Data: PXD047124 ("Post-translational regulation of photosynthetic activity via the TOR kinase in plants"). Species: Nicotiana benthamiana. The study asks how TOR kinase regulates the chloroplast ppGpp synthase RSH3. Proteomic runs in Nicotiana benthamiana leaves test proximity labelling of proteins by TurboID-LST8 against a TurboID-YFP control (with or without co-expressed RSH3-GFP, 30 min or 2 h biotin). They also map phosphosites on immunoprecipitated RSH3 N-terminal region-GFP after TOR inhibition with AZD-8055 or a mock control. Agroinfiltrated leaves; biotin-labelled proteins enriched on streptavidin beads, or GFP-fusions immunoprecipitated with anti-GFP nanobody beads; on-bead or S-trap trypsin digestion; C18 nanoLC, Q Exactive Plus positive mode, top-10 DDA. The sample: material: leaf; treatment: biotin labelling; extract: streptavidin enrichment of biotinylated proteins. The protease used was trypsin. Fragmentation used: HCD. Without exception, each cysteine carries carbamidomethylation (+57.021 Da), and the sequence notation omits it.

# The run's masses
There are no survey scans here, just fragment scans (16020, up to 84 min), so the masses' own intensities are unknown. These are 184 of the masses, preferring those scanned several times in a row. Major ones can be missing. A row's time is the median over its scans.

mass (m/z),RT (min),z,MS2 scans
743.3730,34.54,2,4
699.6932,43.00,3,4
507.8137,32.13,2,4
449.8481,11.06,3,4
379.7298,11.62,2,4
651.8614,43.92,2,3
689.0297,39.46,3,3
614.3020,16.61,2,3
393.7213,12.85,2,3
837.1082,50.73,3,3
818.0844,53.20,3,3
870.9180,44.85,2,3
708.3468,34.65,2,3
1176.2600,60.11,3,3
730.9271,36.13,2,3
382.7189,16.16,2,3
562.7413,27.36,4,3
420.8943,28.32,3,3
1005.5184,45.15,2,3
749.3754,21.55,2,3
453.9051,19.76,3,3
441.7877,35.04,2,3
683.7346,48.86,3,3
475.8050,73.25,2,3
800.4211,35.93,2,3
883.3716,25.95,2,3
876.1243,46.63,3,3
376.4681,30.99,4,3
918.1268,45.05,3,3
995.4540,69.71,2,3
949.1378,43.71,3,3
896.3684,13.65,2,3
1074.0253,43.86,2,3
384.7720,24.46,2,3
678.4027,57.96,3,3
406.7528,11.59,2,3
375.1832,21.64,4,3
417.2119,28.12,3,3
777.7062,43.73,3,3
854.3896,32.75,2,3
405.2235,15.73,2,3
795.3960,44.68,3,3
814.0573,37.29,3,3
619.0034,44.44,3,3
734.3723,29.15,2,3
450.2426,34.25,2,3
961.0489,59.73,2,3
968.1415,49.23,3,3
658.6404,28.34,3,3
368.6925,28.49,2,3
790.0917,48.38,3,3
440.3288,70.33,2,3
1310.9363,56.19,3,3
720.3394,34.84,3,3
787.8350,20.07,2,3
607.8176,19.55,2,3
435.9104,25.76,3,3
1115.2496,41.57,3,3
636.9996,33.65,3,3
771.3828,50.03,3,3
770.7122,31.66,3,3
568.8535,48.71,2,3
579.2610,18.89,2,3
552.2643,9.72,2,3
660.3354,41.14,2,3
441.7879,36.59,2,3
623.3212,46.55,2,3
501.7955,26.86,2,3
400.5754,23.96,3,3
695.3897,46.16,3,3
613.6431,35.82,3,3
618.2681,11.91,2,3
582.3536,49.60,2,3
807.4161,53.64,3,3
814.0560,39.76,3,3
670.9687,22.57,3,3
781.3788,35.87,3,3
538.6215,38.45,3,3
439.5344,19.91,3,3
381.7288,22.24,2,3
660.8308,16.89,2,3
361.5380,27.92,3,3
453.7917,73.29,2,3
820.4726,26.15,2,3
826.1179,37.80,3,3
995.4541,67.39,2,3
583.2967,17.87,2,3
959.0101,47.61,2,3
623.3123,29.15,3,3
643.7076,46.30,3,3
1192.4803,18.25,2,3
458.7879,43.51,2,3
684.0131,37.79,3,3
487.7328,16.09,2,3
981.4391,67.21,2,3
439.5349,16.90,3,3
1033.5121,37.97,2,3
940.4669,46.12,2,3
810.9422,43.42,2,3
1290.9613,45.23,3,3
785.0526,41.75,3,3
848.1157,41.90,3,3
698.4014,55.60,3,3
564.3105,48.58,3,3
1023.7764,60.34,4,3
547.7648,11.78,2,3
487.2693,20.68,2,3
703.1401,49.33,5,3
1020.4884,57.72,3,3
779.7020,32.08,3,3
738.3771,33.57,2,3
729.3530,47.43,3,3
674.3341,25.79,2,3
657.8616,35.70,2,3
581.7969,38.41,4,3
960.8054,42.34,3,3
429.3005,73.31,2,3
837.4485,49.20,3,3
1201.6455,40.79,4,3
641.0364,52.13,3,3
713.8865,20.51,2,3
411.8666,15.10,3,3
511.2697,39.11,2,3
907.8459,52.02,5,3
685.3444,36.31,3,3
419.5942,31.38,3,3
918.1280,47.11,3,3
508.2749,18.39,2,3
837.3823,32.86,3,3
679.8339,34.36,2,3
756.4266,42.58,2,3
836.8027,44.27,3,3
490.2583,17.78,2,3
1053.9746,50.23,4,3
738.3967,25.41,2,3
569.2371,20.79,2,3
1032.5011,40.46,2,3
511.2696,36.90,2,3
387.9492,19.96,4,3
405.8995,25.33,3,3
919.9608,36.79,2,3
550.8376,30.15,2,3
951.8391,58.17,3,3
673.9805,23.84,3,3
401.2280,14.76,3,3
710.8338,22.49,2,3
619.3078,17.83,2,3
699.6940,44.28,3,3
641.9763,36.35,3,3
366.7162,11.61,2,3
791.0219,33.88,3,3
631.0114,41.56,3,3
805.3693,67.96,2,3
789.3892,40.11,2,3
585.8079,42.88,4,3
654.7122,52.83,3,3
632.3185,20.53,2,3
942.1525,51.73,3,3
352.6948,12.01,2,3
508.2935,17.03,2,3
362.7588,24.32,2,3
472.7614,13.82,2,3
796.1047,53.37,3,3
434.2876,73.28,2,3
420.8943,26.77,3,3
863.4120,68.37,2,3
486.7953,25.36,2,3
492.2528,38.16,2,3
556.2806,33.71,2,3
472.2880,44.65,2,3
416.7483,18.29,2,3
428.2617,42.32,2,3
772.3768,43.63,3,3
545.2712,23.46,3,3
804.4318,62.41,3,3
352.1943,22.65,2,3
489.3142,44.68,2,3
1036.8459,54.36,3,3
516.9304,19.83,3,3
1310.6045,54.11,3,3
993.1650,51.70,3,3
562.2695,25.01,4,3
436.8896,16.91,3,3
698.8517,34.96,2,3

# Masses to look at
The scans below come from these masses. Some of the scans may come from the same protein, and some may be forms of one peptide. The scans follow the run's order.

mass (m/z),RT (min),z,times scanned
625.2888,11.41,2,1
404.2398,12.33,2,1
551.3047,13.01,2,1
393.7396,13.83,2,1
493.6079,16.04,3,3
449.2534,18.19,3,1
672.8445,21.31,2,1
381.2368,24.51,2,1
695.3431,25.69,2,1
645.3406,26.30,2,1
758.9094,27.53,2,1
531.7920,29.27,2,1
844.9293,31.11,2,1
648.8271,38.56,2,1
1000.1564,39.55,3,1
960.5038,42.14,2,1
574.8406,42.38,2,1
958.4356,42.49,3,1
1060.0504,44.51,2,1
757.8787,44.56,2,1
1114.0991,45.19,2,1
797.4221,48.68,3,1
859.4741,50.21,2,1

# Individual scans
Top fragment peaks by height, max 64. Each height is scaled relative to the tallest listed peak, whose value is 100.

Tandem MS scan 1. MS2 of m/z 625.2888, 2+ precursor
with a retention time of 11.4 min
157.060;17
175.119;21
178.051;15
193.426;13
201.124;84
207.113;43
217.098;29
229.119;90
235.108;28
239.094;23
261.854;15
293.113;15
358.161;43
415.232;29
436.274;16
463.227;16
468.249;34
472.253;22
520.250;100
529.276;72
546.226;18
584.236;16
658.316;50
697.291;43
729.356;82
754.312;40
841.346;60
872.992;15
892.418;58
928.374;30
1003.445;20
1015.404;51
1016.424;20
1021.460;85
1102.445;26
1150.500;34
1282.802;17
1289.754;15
Ions assigned: 415.23 [y4], 472.25 [y5 +G], 529.28 [y6 +G], 658.32 [y7 +E], 729.36 [y8 +A], 892.42 [y9 +Y], 1021.46 [y10 +E], 1150.50 [y11 +E], 229.12 [b2 +VE], 358.16 [b3 +E], 1003.45 [y10-H2O], 201.12 [a2], 207.11 [int YA-CO], 235.11 [int YA], 293.11 [int EY]
Best candidate: VEEYAEGGPNGK
Conf.: very strong, 99%

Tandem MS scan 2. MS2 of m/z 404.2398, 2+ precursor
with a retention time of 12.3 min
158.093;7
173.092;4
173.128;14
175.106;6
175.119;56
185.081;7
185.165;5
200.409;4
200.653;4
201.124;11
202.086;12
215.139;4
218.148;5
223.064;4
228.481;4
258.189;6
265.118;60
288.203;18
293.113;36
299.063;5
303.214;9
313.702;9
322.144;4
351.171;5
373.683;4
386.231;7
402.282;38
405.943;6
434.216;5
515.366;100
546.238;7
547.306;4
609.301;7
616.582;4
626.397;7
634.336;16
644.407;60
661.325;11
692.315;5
Ions assigned: 175.12 [y1 +R], 288.20 [y2 +I], 644.41 [y6], 265.12 [b2 +YT], 158.09 [y1-NH3], 626.40 [y6-H2O], 313.70 [y6-H2O^2]
Best candidate: YTALAIR
Conf.: weak, 45%
Alternatives: other (weak, 55%)

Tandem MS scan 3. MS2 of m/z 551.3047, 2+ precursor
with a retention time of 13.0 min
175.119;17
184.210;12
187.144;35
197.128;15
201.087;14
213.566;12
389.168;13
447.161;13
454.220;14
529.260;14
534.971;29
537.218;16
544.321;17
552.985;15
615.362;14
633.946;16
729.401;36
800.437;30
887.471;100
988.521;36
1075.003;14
Ions assigned: 175.12 [y1 +R], 544.32 [y5], 615.36 [y6 +A], 729.40 [y7 +N], 800.44 [y8 +A], 887.47 [y9 +S], 988.52 [y10 +T], 197.13 [b2-H2O], 187.14 [a2]
Best candidate: ITSANANLAAR
Conf.: very strong, 99%

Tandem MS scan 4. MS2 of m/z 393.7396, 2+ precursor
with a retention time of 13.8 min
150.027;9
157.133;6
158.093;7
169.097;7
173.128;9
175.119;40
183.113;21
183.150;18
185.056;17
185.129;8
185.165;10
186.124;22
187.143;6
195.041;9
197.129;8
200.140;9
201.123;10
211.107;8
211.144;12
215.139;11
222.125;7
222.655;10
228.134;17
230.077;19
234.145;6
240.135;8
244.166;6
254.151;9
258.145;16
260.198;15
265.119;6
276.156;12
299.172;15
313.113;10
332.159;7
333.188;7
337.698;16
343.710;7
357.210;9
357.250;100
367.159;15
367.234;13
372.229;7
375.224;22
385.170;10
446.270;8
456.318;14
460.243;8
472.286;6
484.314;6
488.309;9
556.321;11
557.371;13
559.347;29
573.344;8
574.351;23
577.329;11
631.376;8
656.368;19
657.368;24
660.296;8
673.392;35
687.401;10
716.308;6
Ions assigned: 276.16 [y2 +EK], 375.22 [y3 +V], 488.31 [y4 +L], 559.35 [y5 +A], 673.39 [y6 +N], 228.13 [b2 +LN], 299.17 [b3 +A], 258.15 [y2-H2O], 357.21 [y3-H2O], 656.37 [y6-NH3], 211.11 [b2-NH3], 200.14 [a2]
Best candidate: LNALVEK
Conf.: moderate, 80%
Alternatives: other (very weak, 20%)

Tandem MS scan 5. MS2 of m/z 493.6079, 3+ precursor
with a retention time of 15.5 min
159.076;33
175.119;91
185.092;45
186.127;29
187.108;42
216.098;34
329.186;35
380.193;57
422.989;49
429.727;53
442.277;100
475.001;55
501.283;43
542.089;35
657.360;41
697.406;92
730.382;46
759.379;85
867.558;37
Ions assigned: -
Best candidate: no peptide assigned

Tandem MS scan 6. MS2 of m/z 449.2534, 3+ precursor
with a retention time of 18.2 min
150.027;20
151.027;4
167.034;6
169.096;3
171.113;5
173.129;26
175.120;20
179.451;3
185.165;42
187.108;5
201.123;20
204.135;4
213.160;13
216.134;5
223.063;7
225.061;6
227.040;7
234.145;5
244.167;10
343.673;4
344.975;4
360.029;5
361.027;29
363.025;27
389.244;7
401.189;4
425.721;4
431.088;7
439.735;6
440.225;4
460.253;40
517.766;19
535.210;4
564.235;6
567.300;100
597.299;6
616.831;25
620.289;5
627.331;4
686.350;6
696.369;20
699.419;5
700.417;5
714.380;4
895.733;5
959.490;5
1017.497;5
Ions assigned: 175.12 [y1 +R], 460.25 [y8^2], 517.77 [y9^2 +D], 567.30 [y10^2 +V], 616.83 [y11^2 +V], 213.16 [b2 +LV], 714.38 [y6-NH3], 1017.50 [y9-NH3], 185.17 [a2]
Best candidate: LVVDTSRGETLR
Conf.: very strong, 99%

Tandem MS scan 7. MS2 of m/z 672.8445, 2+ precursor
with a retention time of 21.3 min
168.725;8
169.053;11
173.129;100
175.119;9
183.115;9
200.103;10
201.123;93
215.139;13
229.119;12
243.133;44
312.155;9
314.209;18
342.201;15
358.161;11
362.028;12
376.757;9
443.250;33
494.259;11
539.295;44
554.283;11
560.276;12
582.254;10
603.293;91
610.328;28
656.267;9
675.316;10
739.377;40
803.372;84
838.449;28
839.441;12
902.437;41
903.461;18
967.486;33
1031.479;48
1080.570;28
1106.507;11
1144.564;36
Ions assigned: 175.12 [y1 +R], 603.29 [y5], 803.37 [y7 +EA], 902.44 [y8 +V], 1031.48 [y9 +E], 1144.56 [y10 +I], 201.12 [b2 +TV], 314.21 [b3 +I], 443.25 [b4 +E], 839.44 [b8], 539.30 [y5-CH4SO], 610.33 [y6-CH4SO], 739.38 [y7-CH4SO], 967.49 [y9-CH4SO], 1080.57 [y10-CH4SO], 183.12 [b2-H2O], 173.13 [a2], 215.14 [int IE-CO], 229.12 [int EV], 243.13 [int IE], 342.20 [int VIE], 358.16 [int EVE]
Best candidate: TVIEVEAPSPM(ox)R
Conf.: very strong, 99%

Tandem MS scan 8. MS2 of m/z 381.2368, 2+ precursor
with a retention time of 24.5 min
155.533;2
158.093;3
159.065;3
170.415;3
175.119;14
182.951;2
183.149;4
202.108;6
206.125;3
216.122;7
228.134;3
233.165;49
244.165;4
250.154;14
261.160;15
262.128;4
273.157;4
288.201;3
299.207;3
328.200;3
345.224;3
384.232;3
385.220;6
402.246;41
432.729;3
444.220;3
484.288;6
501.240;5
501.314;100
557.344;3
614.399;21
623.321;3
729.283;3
Ions assigned: 175.12 [y1 +R], 288.20 [y2 +I], 345.22 [y3 +G], 402.25 [y4 +G], 501.31 [y5 +V], 614.40 [y6 +L], 261.16 [b2 +FL], 158.09 [y1-NH3], 328.20 [y3-NH3], 384.23 [y4-H2O], 385.22 [y4-NH3], 484.29 [y5-NH3], 233.17 [a2], 228.13 [int GGI]
Best candidate: FLVGGIR
Conf.: very strong, 99%

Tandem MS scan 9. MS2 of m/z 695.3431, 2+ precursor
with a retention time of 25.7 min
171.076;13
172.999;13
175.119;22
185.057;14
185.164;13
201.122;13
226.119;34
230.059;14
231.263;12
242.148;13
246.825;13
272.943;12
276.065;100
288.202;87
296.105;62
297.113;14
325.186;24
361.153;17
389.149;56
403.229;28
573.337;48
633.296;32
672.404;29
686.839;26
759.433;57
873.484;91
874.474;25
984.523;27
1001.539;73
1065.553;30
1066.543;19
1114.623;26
Ions assigned: 175.12 [y1 +R], 288.20 [y2 +L], 403.23 [y3 +D], 573.34 [y5 +AV], 672.40 [y6 +V], 759.43 [y7 +S], 873.48 [y8 +N], 1001.54 [y9 +Q], 1114.62 [y10 +I], 276.07 [b2 +CD], 389.15 [b3 +I], 361.15 [a3], 242.15 [int IQ]
Best candidate: CDIQNSVAVDLR
Conf.: very strong, 99%

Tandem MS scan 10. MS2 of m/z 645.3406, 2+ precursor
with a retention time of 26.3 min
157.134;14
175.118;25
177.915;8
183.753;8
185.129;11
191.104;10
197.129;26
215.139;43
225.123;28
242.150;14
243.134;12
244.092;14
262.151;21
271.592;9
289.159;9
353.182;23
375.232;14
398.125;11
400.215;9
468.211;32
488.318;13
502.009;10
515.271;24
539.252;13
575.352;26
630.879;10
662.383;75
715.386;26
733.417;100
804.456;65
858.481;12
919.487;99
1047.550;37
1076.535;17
Ions assigned: 175.12 [y1 +R], 262.15 [y2 +S], 375.23 [y3 +I], 488.32 [y4 +L], 575.35 [y5 +S], 662.38 [y6 +S], 733.42 [y7 +A], 804.46 [y8 +A], 919.49 [y9 +D], 1047.55 [y10 +Q], 243.13 [b2 +EL], 515.27 [y10-H2O^2], 225.12 [b2-H2O], 353.18 [b3-H2O], 468.21 [b4-H2O], 539.25 [b5-H2O], 215.14 [a2], 242.15 [int LQ], 244.09 [int QD]
Best candidate: ELQDAASSLISR
Conf.: very strong, 99%

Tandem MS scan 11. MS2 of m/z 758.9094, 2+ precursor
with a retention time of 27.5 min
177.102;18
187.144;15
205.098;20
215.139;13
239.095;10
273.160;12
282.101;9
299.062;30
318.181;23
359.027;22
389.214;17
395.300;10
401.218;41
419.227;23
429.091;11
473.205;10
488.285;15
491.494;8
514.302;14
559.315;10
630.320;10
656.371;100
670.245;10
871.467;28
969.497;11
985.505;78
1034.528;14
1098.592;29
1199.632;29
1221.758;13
Ions assigned: 389.21 [y4], 488.29 [y5 +V], 559.32 [y6 +A], 656.37 [y7 +P], 871.47 [y9 +SQ], 985.51 [y10 +N], 1098.59 [y11 +I], 1199.63 [y12 +T], 205.10 [b2 +GF], 318.18 [b3 +L], 419.23 [b4 +T], 401.22 [b4-H2O], 514.30 [b5-H2O], 177.10 [a2], 187.14 [int LT-CO], 215.14 [int LT]
Best candidate: GFLTINSQPAVNGAK
Conf.: very strong, 99%

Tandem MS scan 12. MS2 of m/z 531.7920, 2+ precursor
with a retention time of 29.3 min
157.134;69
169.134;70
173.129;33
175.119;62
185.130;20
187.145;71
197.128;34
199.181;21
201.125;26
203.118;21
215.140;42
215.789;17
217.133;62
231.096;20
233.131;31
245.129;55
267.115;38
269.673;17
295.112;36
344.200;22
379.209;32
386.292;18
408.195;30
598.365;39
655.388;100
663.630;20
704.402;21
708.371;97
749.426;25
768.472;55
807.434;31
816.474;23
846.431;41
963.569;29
Ions assigned: 175.12 [y1 +R], 598.37 [y5], 655.39 [y6 +G], 768.47 [y7 +L], 295.11 [b2 +M(ox)F], 408.20 [b3 +L], 267.12 [a2]
Best candidate: M(ox)FLGPINVR
Conf.: very strong, 99%

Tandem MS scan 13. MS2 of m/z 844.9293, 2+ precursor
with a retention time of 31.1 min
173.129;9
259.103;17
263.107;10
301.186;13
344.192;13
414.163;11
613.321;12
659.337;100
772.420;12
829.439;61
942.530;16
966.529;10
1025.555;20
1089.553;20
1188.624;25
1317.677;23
Ions assigned: 659.34 [y6], 772.42 [y7 +L], 829.44 [y8 +G], 942.53 [y9 +L], 1089.55 [y10 +M(ox)], 1188.62 [y11 +V], 1317.68 [y12 +E], 259.10 [b3 +GSN], 1025.56 [y10-CH4SO], 966.53 [b10-CH4SO], 414.16 [int PNSD]
Best candidate: GSNIEVM(ox)LGLPNSDVK
Conf.: very strong, 99%

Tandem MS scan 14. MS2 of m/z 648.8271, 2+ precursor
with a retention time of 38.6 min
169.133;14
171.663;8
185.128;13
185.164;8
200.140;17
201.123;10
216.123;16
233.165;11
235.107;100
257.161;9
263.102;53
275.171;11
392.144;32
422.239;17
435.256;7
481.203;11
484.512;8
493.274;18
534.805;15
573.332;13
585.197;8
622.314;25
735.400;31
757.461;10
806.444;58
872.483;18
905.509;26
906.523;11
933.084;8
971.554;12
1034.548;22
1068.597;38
Ions assigned: 275.17 [y2 +QK], 422.24 [y3 +F], 493.27 [y4 +A], 622.31 [y5 +E], 735.40 [y6 +I], 806.44 [y7 +A], 905.51 [y8 +V], 1034.55 [y9 +E], 263.10 [b2 +DF], 392.14 [b3 +E], 257.16 [y2-H2O], 235.11 [a2], 185.13 [int AI]
Best candidate: DFEVAIEAFQK
Conf.: moderate, 75%
Alternatives: other (very weak, 25%)

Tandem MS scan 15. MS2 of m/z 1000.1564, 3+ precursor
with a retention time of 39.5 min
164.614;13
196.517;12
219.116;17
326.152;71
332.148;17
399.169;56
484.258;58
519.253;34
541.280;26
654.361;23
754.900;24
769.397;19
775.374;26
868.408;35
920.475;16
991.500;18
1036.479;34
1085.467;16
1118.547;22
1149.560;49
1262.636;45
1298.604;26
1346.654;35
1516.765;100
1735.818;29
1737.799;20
Ions assigned: 920.48 [y8], 991.50 [y9 +A], 1735.82 [y16], 868.41 [y16^2], 1036.48 [b10], 1149.56 [b11 +I], 1262.64 [b12 +I], 775.37 [y7-NH3], 484.26 [int IIPC]
Best candidate: NPTAHTALDDIIPCVDTATAQETLSQSK as its M+1 isotope
Conf.: weak, 60%
Alternatives: other (weak, 40%)

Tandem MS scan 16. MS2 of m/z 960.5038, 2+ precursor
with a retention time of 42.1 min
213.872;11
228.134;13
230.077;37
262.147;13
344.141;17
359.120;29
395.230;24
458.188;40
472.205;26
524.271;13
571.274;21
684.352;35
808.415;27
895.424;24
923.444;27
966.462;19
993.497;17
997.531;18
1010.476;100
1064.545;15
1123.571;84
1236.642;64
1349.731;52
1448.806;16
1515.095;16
Ions assigned: 395.23 [y3 +FTK], 524.27 [y4 +E], 808.42 [y7 +GNL], 923.44 [y8 +D], 1010.48 [y9 +S], 1123.57 [y10 +L], 1236.64 [y11 +L], 1349.73 [y12 +L], 1448.81 [y13 +V], 228.13 [b2 +IN], 472.21 [b4 +DE], 571.27 [b5 +V], 684.35 [b6 +L], 230.08 [int ND], 359.12 [int NDE], 458.19 [int NDEV]
Best candidate: INDEVLLLSDGNLEFTK
Conf.: very strong, 99%

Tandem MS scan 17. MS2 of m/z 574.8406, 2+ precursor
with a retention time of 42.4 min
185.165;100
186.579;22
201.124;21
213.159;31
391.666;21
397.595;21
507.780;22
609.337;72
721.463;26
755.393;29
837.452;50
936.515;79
Ions assigned: 609.34 [y5], 837.45 [y7 +DI], 936.52 [y8 +V], 213.16 [b2 +VL], 185.17 [a2]
Best candidate: VLVDIPFAFK
Conf.: strong, 90%

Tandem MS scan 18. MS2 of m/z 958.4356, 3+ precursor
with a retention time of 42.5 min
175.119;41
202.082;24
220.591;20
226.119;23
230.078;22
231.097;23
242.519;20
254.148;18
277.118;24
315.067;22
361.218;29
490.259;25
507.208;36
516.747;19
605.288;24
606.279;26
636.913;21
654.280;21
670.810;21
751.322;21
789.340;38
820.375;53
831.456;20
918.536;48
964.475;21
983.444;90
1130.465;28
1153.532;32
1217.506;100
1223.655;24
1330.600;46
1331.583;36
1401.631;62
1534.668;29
Ions assigned: 175.12 [y1 +R], 361.22 [y3 +SV], 490.26 [y4 +E], 605.29 [y5 +D], 820.38 [y7 +NT], 983.44 [y8 +Y], 1130.47 [y9 +M(ox)], 1217.51 [y10 +S], 1330.60 [y11 +L], 1401.63 [y12 +A], 231.10 [b2 +TE], 507.21 [b4 +FE], 606.28 [b5 +V], 751.32 [b6-H2O], 277.12 [int EF]
Best candidate: TEFEVYNFTGAGGVALSM(ox)YNTDESVR
Conf.: very strong, 99%

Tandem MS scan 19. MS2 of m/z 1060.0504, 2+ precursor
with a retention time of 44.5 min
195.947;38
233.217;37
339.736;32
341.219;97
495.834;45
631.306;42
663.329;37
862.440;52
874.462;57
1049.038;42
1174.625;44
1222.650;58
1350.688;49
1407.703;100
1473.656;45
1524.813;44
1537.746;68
Ions assigned: 862.44 [y8], 1222.65 [y11 +FNV], 1350.69 [y13 +GA], 1407.70 [y14 +G], 341.22 [b3 +ILN]
Best candidate: ILNLEEGGAFNVSSAEDILK
Conf.: strong, 90%

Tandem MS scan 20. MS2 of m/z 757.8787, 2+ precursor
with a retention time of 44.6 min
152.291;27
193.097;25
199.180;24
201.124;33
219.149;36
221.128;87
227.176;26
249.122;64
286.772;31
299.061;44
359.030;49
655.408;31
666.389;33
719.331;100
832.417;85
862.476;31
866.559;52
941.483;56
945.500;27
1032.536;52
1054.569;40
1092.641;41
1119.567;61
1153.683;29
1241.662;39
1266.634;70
Ions assigned: 719.33 [y7], 832.42 [y8 +L], 945.50 [y9 +L], 1032.54 [y10 +S], 1119.57 [y11 +S], 1266.63 [y12 +F], 249.12 [b2 +TF], 221.13 [a2], 199.18 [int LL-CO], 201.12 [int SL], 227.18 [int LL]
Best candidate: TFFSSLLGDDIGSR
Conf.: strong, 90%

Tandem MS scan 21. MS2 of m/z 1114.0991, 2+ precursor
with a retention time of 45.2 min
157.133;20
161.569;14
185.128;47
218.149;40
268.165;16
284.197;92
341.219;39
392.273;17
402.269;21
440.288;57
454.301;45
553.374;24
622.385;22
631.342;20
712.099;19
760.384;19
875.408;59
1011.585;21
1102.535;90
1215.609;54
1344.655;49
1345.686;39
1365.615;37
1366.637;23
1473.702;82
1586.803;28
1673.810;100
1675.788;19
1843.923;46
Ions assigned: 218.15 [y2 +AK], 402.27 [y4 +AI], 631.34 [y6 +ND], 760.38 [y7 +E], 875.41 [y8 +D], 1102.54 [y10 +NL], 1215.61 [y11 +I], 1344.66 [y12 +E], 1473.70 [y13 +E], 1586.80 [y14 +L], 1673.81 [y15 +S], 1843.92 [y17 +GI], 185.13 [b2 +AL], 284.20 [b3 +V], 440.29 [b5 +VG], 553.37 [b6 +I], 1011.59 [b10], 622.39 [b7-H2O], 157.13 [a2], 341.22 [int INL]
Best candidate: ALVVGISLEEINLDENDAIAK as its M+1 isotope
Conf.: very strong, 99%

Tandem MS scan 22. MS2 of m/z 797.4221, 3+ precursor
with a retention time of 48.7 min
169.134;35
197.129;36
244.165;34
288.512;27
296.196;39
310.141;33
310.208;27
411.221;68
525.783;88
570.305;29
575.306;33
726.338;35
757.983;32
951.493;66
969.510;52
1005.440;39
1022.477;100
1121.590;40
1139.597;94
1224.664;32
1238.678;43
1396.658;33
Ions assigned: 951.49 [y6], 525.78 [y7^2 +V], 575.31 [y8^2 +V], 1396.66 [y10 +SC]
Best candidate: LKPVM(ox)QALPSCVVWEFWKR
Conf.: very weak, 35%
Alternatives: other (moderate, 65%)

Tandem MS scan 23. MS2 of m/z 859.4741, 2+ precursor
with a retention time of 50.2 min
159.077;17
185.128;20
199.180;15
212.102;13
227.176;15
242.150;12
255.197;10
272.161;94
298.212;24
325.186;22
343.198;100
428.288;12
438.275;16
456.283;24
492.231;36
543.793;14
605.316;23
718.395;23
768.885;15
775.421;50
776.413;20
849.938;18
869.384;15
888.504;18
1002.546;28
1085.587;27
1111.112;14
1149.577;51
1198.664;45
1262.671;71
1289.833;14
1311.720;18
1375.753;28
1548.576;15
Ions assigned: 492.23 [y4], 605.32 [y5 +I], 718.40 [y6 +L], 775.42 [y7 +G], 888.50 [y8 +L], 1002.55 [y9 +N], 1149.58 [y10 +M(ox)], 1262.67 [y11 +L], 1375.75 [y12 +I], 159.08 [b2 +SA], 272.16 [b3 +L], 343.20 [b4 +A], 456.28 [b5 +I], 1085.59 [y10-CH4SO], 1198.66 [y11-CH4SO], 325.19 [b4-H2O], 438.28 [b5-H2O], 428.29 [a5], 185.13 [int AL], 199.18 [int IL-CO], 227.18 [int IL], 298.21 [int LAI]
Best candidate: SALAILM(ox)NLGLIEESK
Conf.: very strong, 99%

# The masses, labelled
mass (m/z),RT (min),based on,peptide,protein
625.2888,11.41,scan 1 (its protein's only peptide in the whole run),VEEYAEGGPNGK,ADP-ribosylation factor GTPase-activating protein AGD6 (A0A1S3X678) (rests on one peptide)
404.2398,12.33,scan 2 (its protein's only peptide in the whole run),YTALAIR (only a guess),"Starch synthase, chloroplastic/amyloplastic (A0A1S3YWV1), if the peptide is right (rests on one peptide)"
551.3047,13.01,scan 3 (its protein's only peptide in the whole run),ITSANANLAAR,Vesicle transport v-SNARE 13-like (A0A1U7VU38) (rests on one peptide)
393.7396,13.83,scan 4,LNALVEK (uncertain),"Methylenetetrahydrofolate reductase (A0A1S4DQY5), if the peptide is right"
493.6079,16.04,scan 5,unlabelled,-
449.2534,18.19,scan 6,LVVDTSRGETLR,Endoplasmic reticulum-Golgi intermediate compartment protein 3-like (A0A1U7WGQ1)
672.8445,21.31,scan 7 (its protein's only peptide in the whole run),TVIEVEAPSPM(ox)R,Uncharacterized protein LOC104213343 isoform X1 (A0A1U7V416) (rests on one peptide)
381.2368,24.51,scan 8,FLVGGIR,ndhF
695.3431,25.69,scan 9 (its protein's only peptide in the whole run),CDIQNSVAVDLR,Uncharacterized protein LOC104218248 (A0A1U7VFZ6) (rests on one peptide)
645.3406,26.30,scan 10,ELQDAASSLISR,Transmembrane protein 120 homolog (A0A1U7Y883)
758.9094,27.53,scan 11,GFLTINSQPAVNGAK,Methylenetetrahydrofolate reductase (A0A1S4DQY5)
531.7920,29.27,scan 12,M(ox)FLGPINVR,Transmembrane protein 120 homolog (A0A1U7Y883)
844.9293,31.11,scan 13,GSNIEVM(ox)LGLPNSDVK,"Glucan endo-1,3-beta-glucosidase, basic vacuolar isoform GGIB50 (P23546)"
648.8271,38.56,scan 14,DFEVAIEAFQK (uncertain),-
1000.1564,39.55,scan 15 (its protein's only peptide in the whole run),NPTAHTALDDIIPCVDTATAQETLSQSK as its M+1 isotope (uncertain),"Uncharacterized protein LOC104239285 (A0A1U7XJF6), if the peptide is right (rests on one peptide)"
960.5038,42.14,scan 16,INDEVLLLSDGNLEFTK,a variant or close relative of Glutaredoxin-dependent peroxiredoxin (A0A1U7VYZ2)
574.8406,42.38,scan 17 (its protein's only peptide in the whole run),VLVDIPFAFK,Formin-like protein (A0A1U7VYN8) (rests on one peptide)
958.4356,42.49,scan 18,TEFEVYNFTGAGGVALSM(ox)YNTDESVR,Isocitrate dehydrogenase [NADP] (P50218)
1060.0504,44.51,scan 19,ILNLEEGGAFNVSSAEDILK,Glutaredoxin-dependent peroxiredoxin (A0A1U7VYZ2)
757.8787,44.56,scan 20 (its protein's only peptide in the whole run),TFFSSLLGDDIGSR,Probable WRKY transcription factor 2 isoform X1 (A0A1U7VXP3) (rests on one peptide)
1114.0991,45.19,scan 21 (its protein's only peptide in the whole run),ALVVGISLEEINLDENDAIAK as its M+1 isotope,Uncharacterized protein LOC104218248 (A0A1U7VFZ6) (rests on one peptide)
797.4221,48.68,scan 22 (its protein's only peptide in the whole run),LKPVM(ox)QALPSCVVWEFWKR (only a guess),"Uncharacterized protein LOC142163422 (A0AC58RVP3), if the peptide is right (rests on one peptide)"
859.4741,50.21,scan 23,SALAILM(ox)NLGLIEESK,Methylenetetrahydrofolate reductase (A0A1S4DQY5)

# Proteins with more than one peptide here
- Scans 9 and 21: 2 peptides of Uncharacterized protein LOC104218248 (LOC104218248, A0A1U7VFZ6, Nicotiana sylvestris). These scans cover residues 170-181 and 319-339 of its 574 residues.
- Scans 10 and 12: 2 peptides of Transmembrane protein 120 homolog (LOC104242154, A0A1U7Y883, Nicotiana sylvestris). These scans cover residues 25-36 and 106-114 of its 362 residues.
- Scans 11 and 23: 2 peptides of Methylenetetrahydrofolate reductase (LOC107832493, A0A1S4DQY5, Nicotiana tabacum). These scans cover residues 292-307 and 435-449 of its 594 residues. Scan 4 may belong here too.
- Scans 16 and 19: 2 peptides of Glutaredoxin-dependent peroxiredoxin (LOC104222102, A0A1U7VYZ2, Nicotiana sylvestris) or of its close relatives.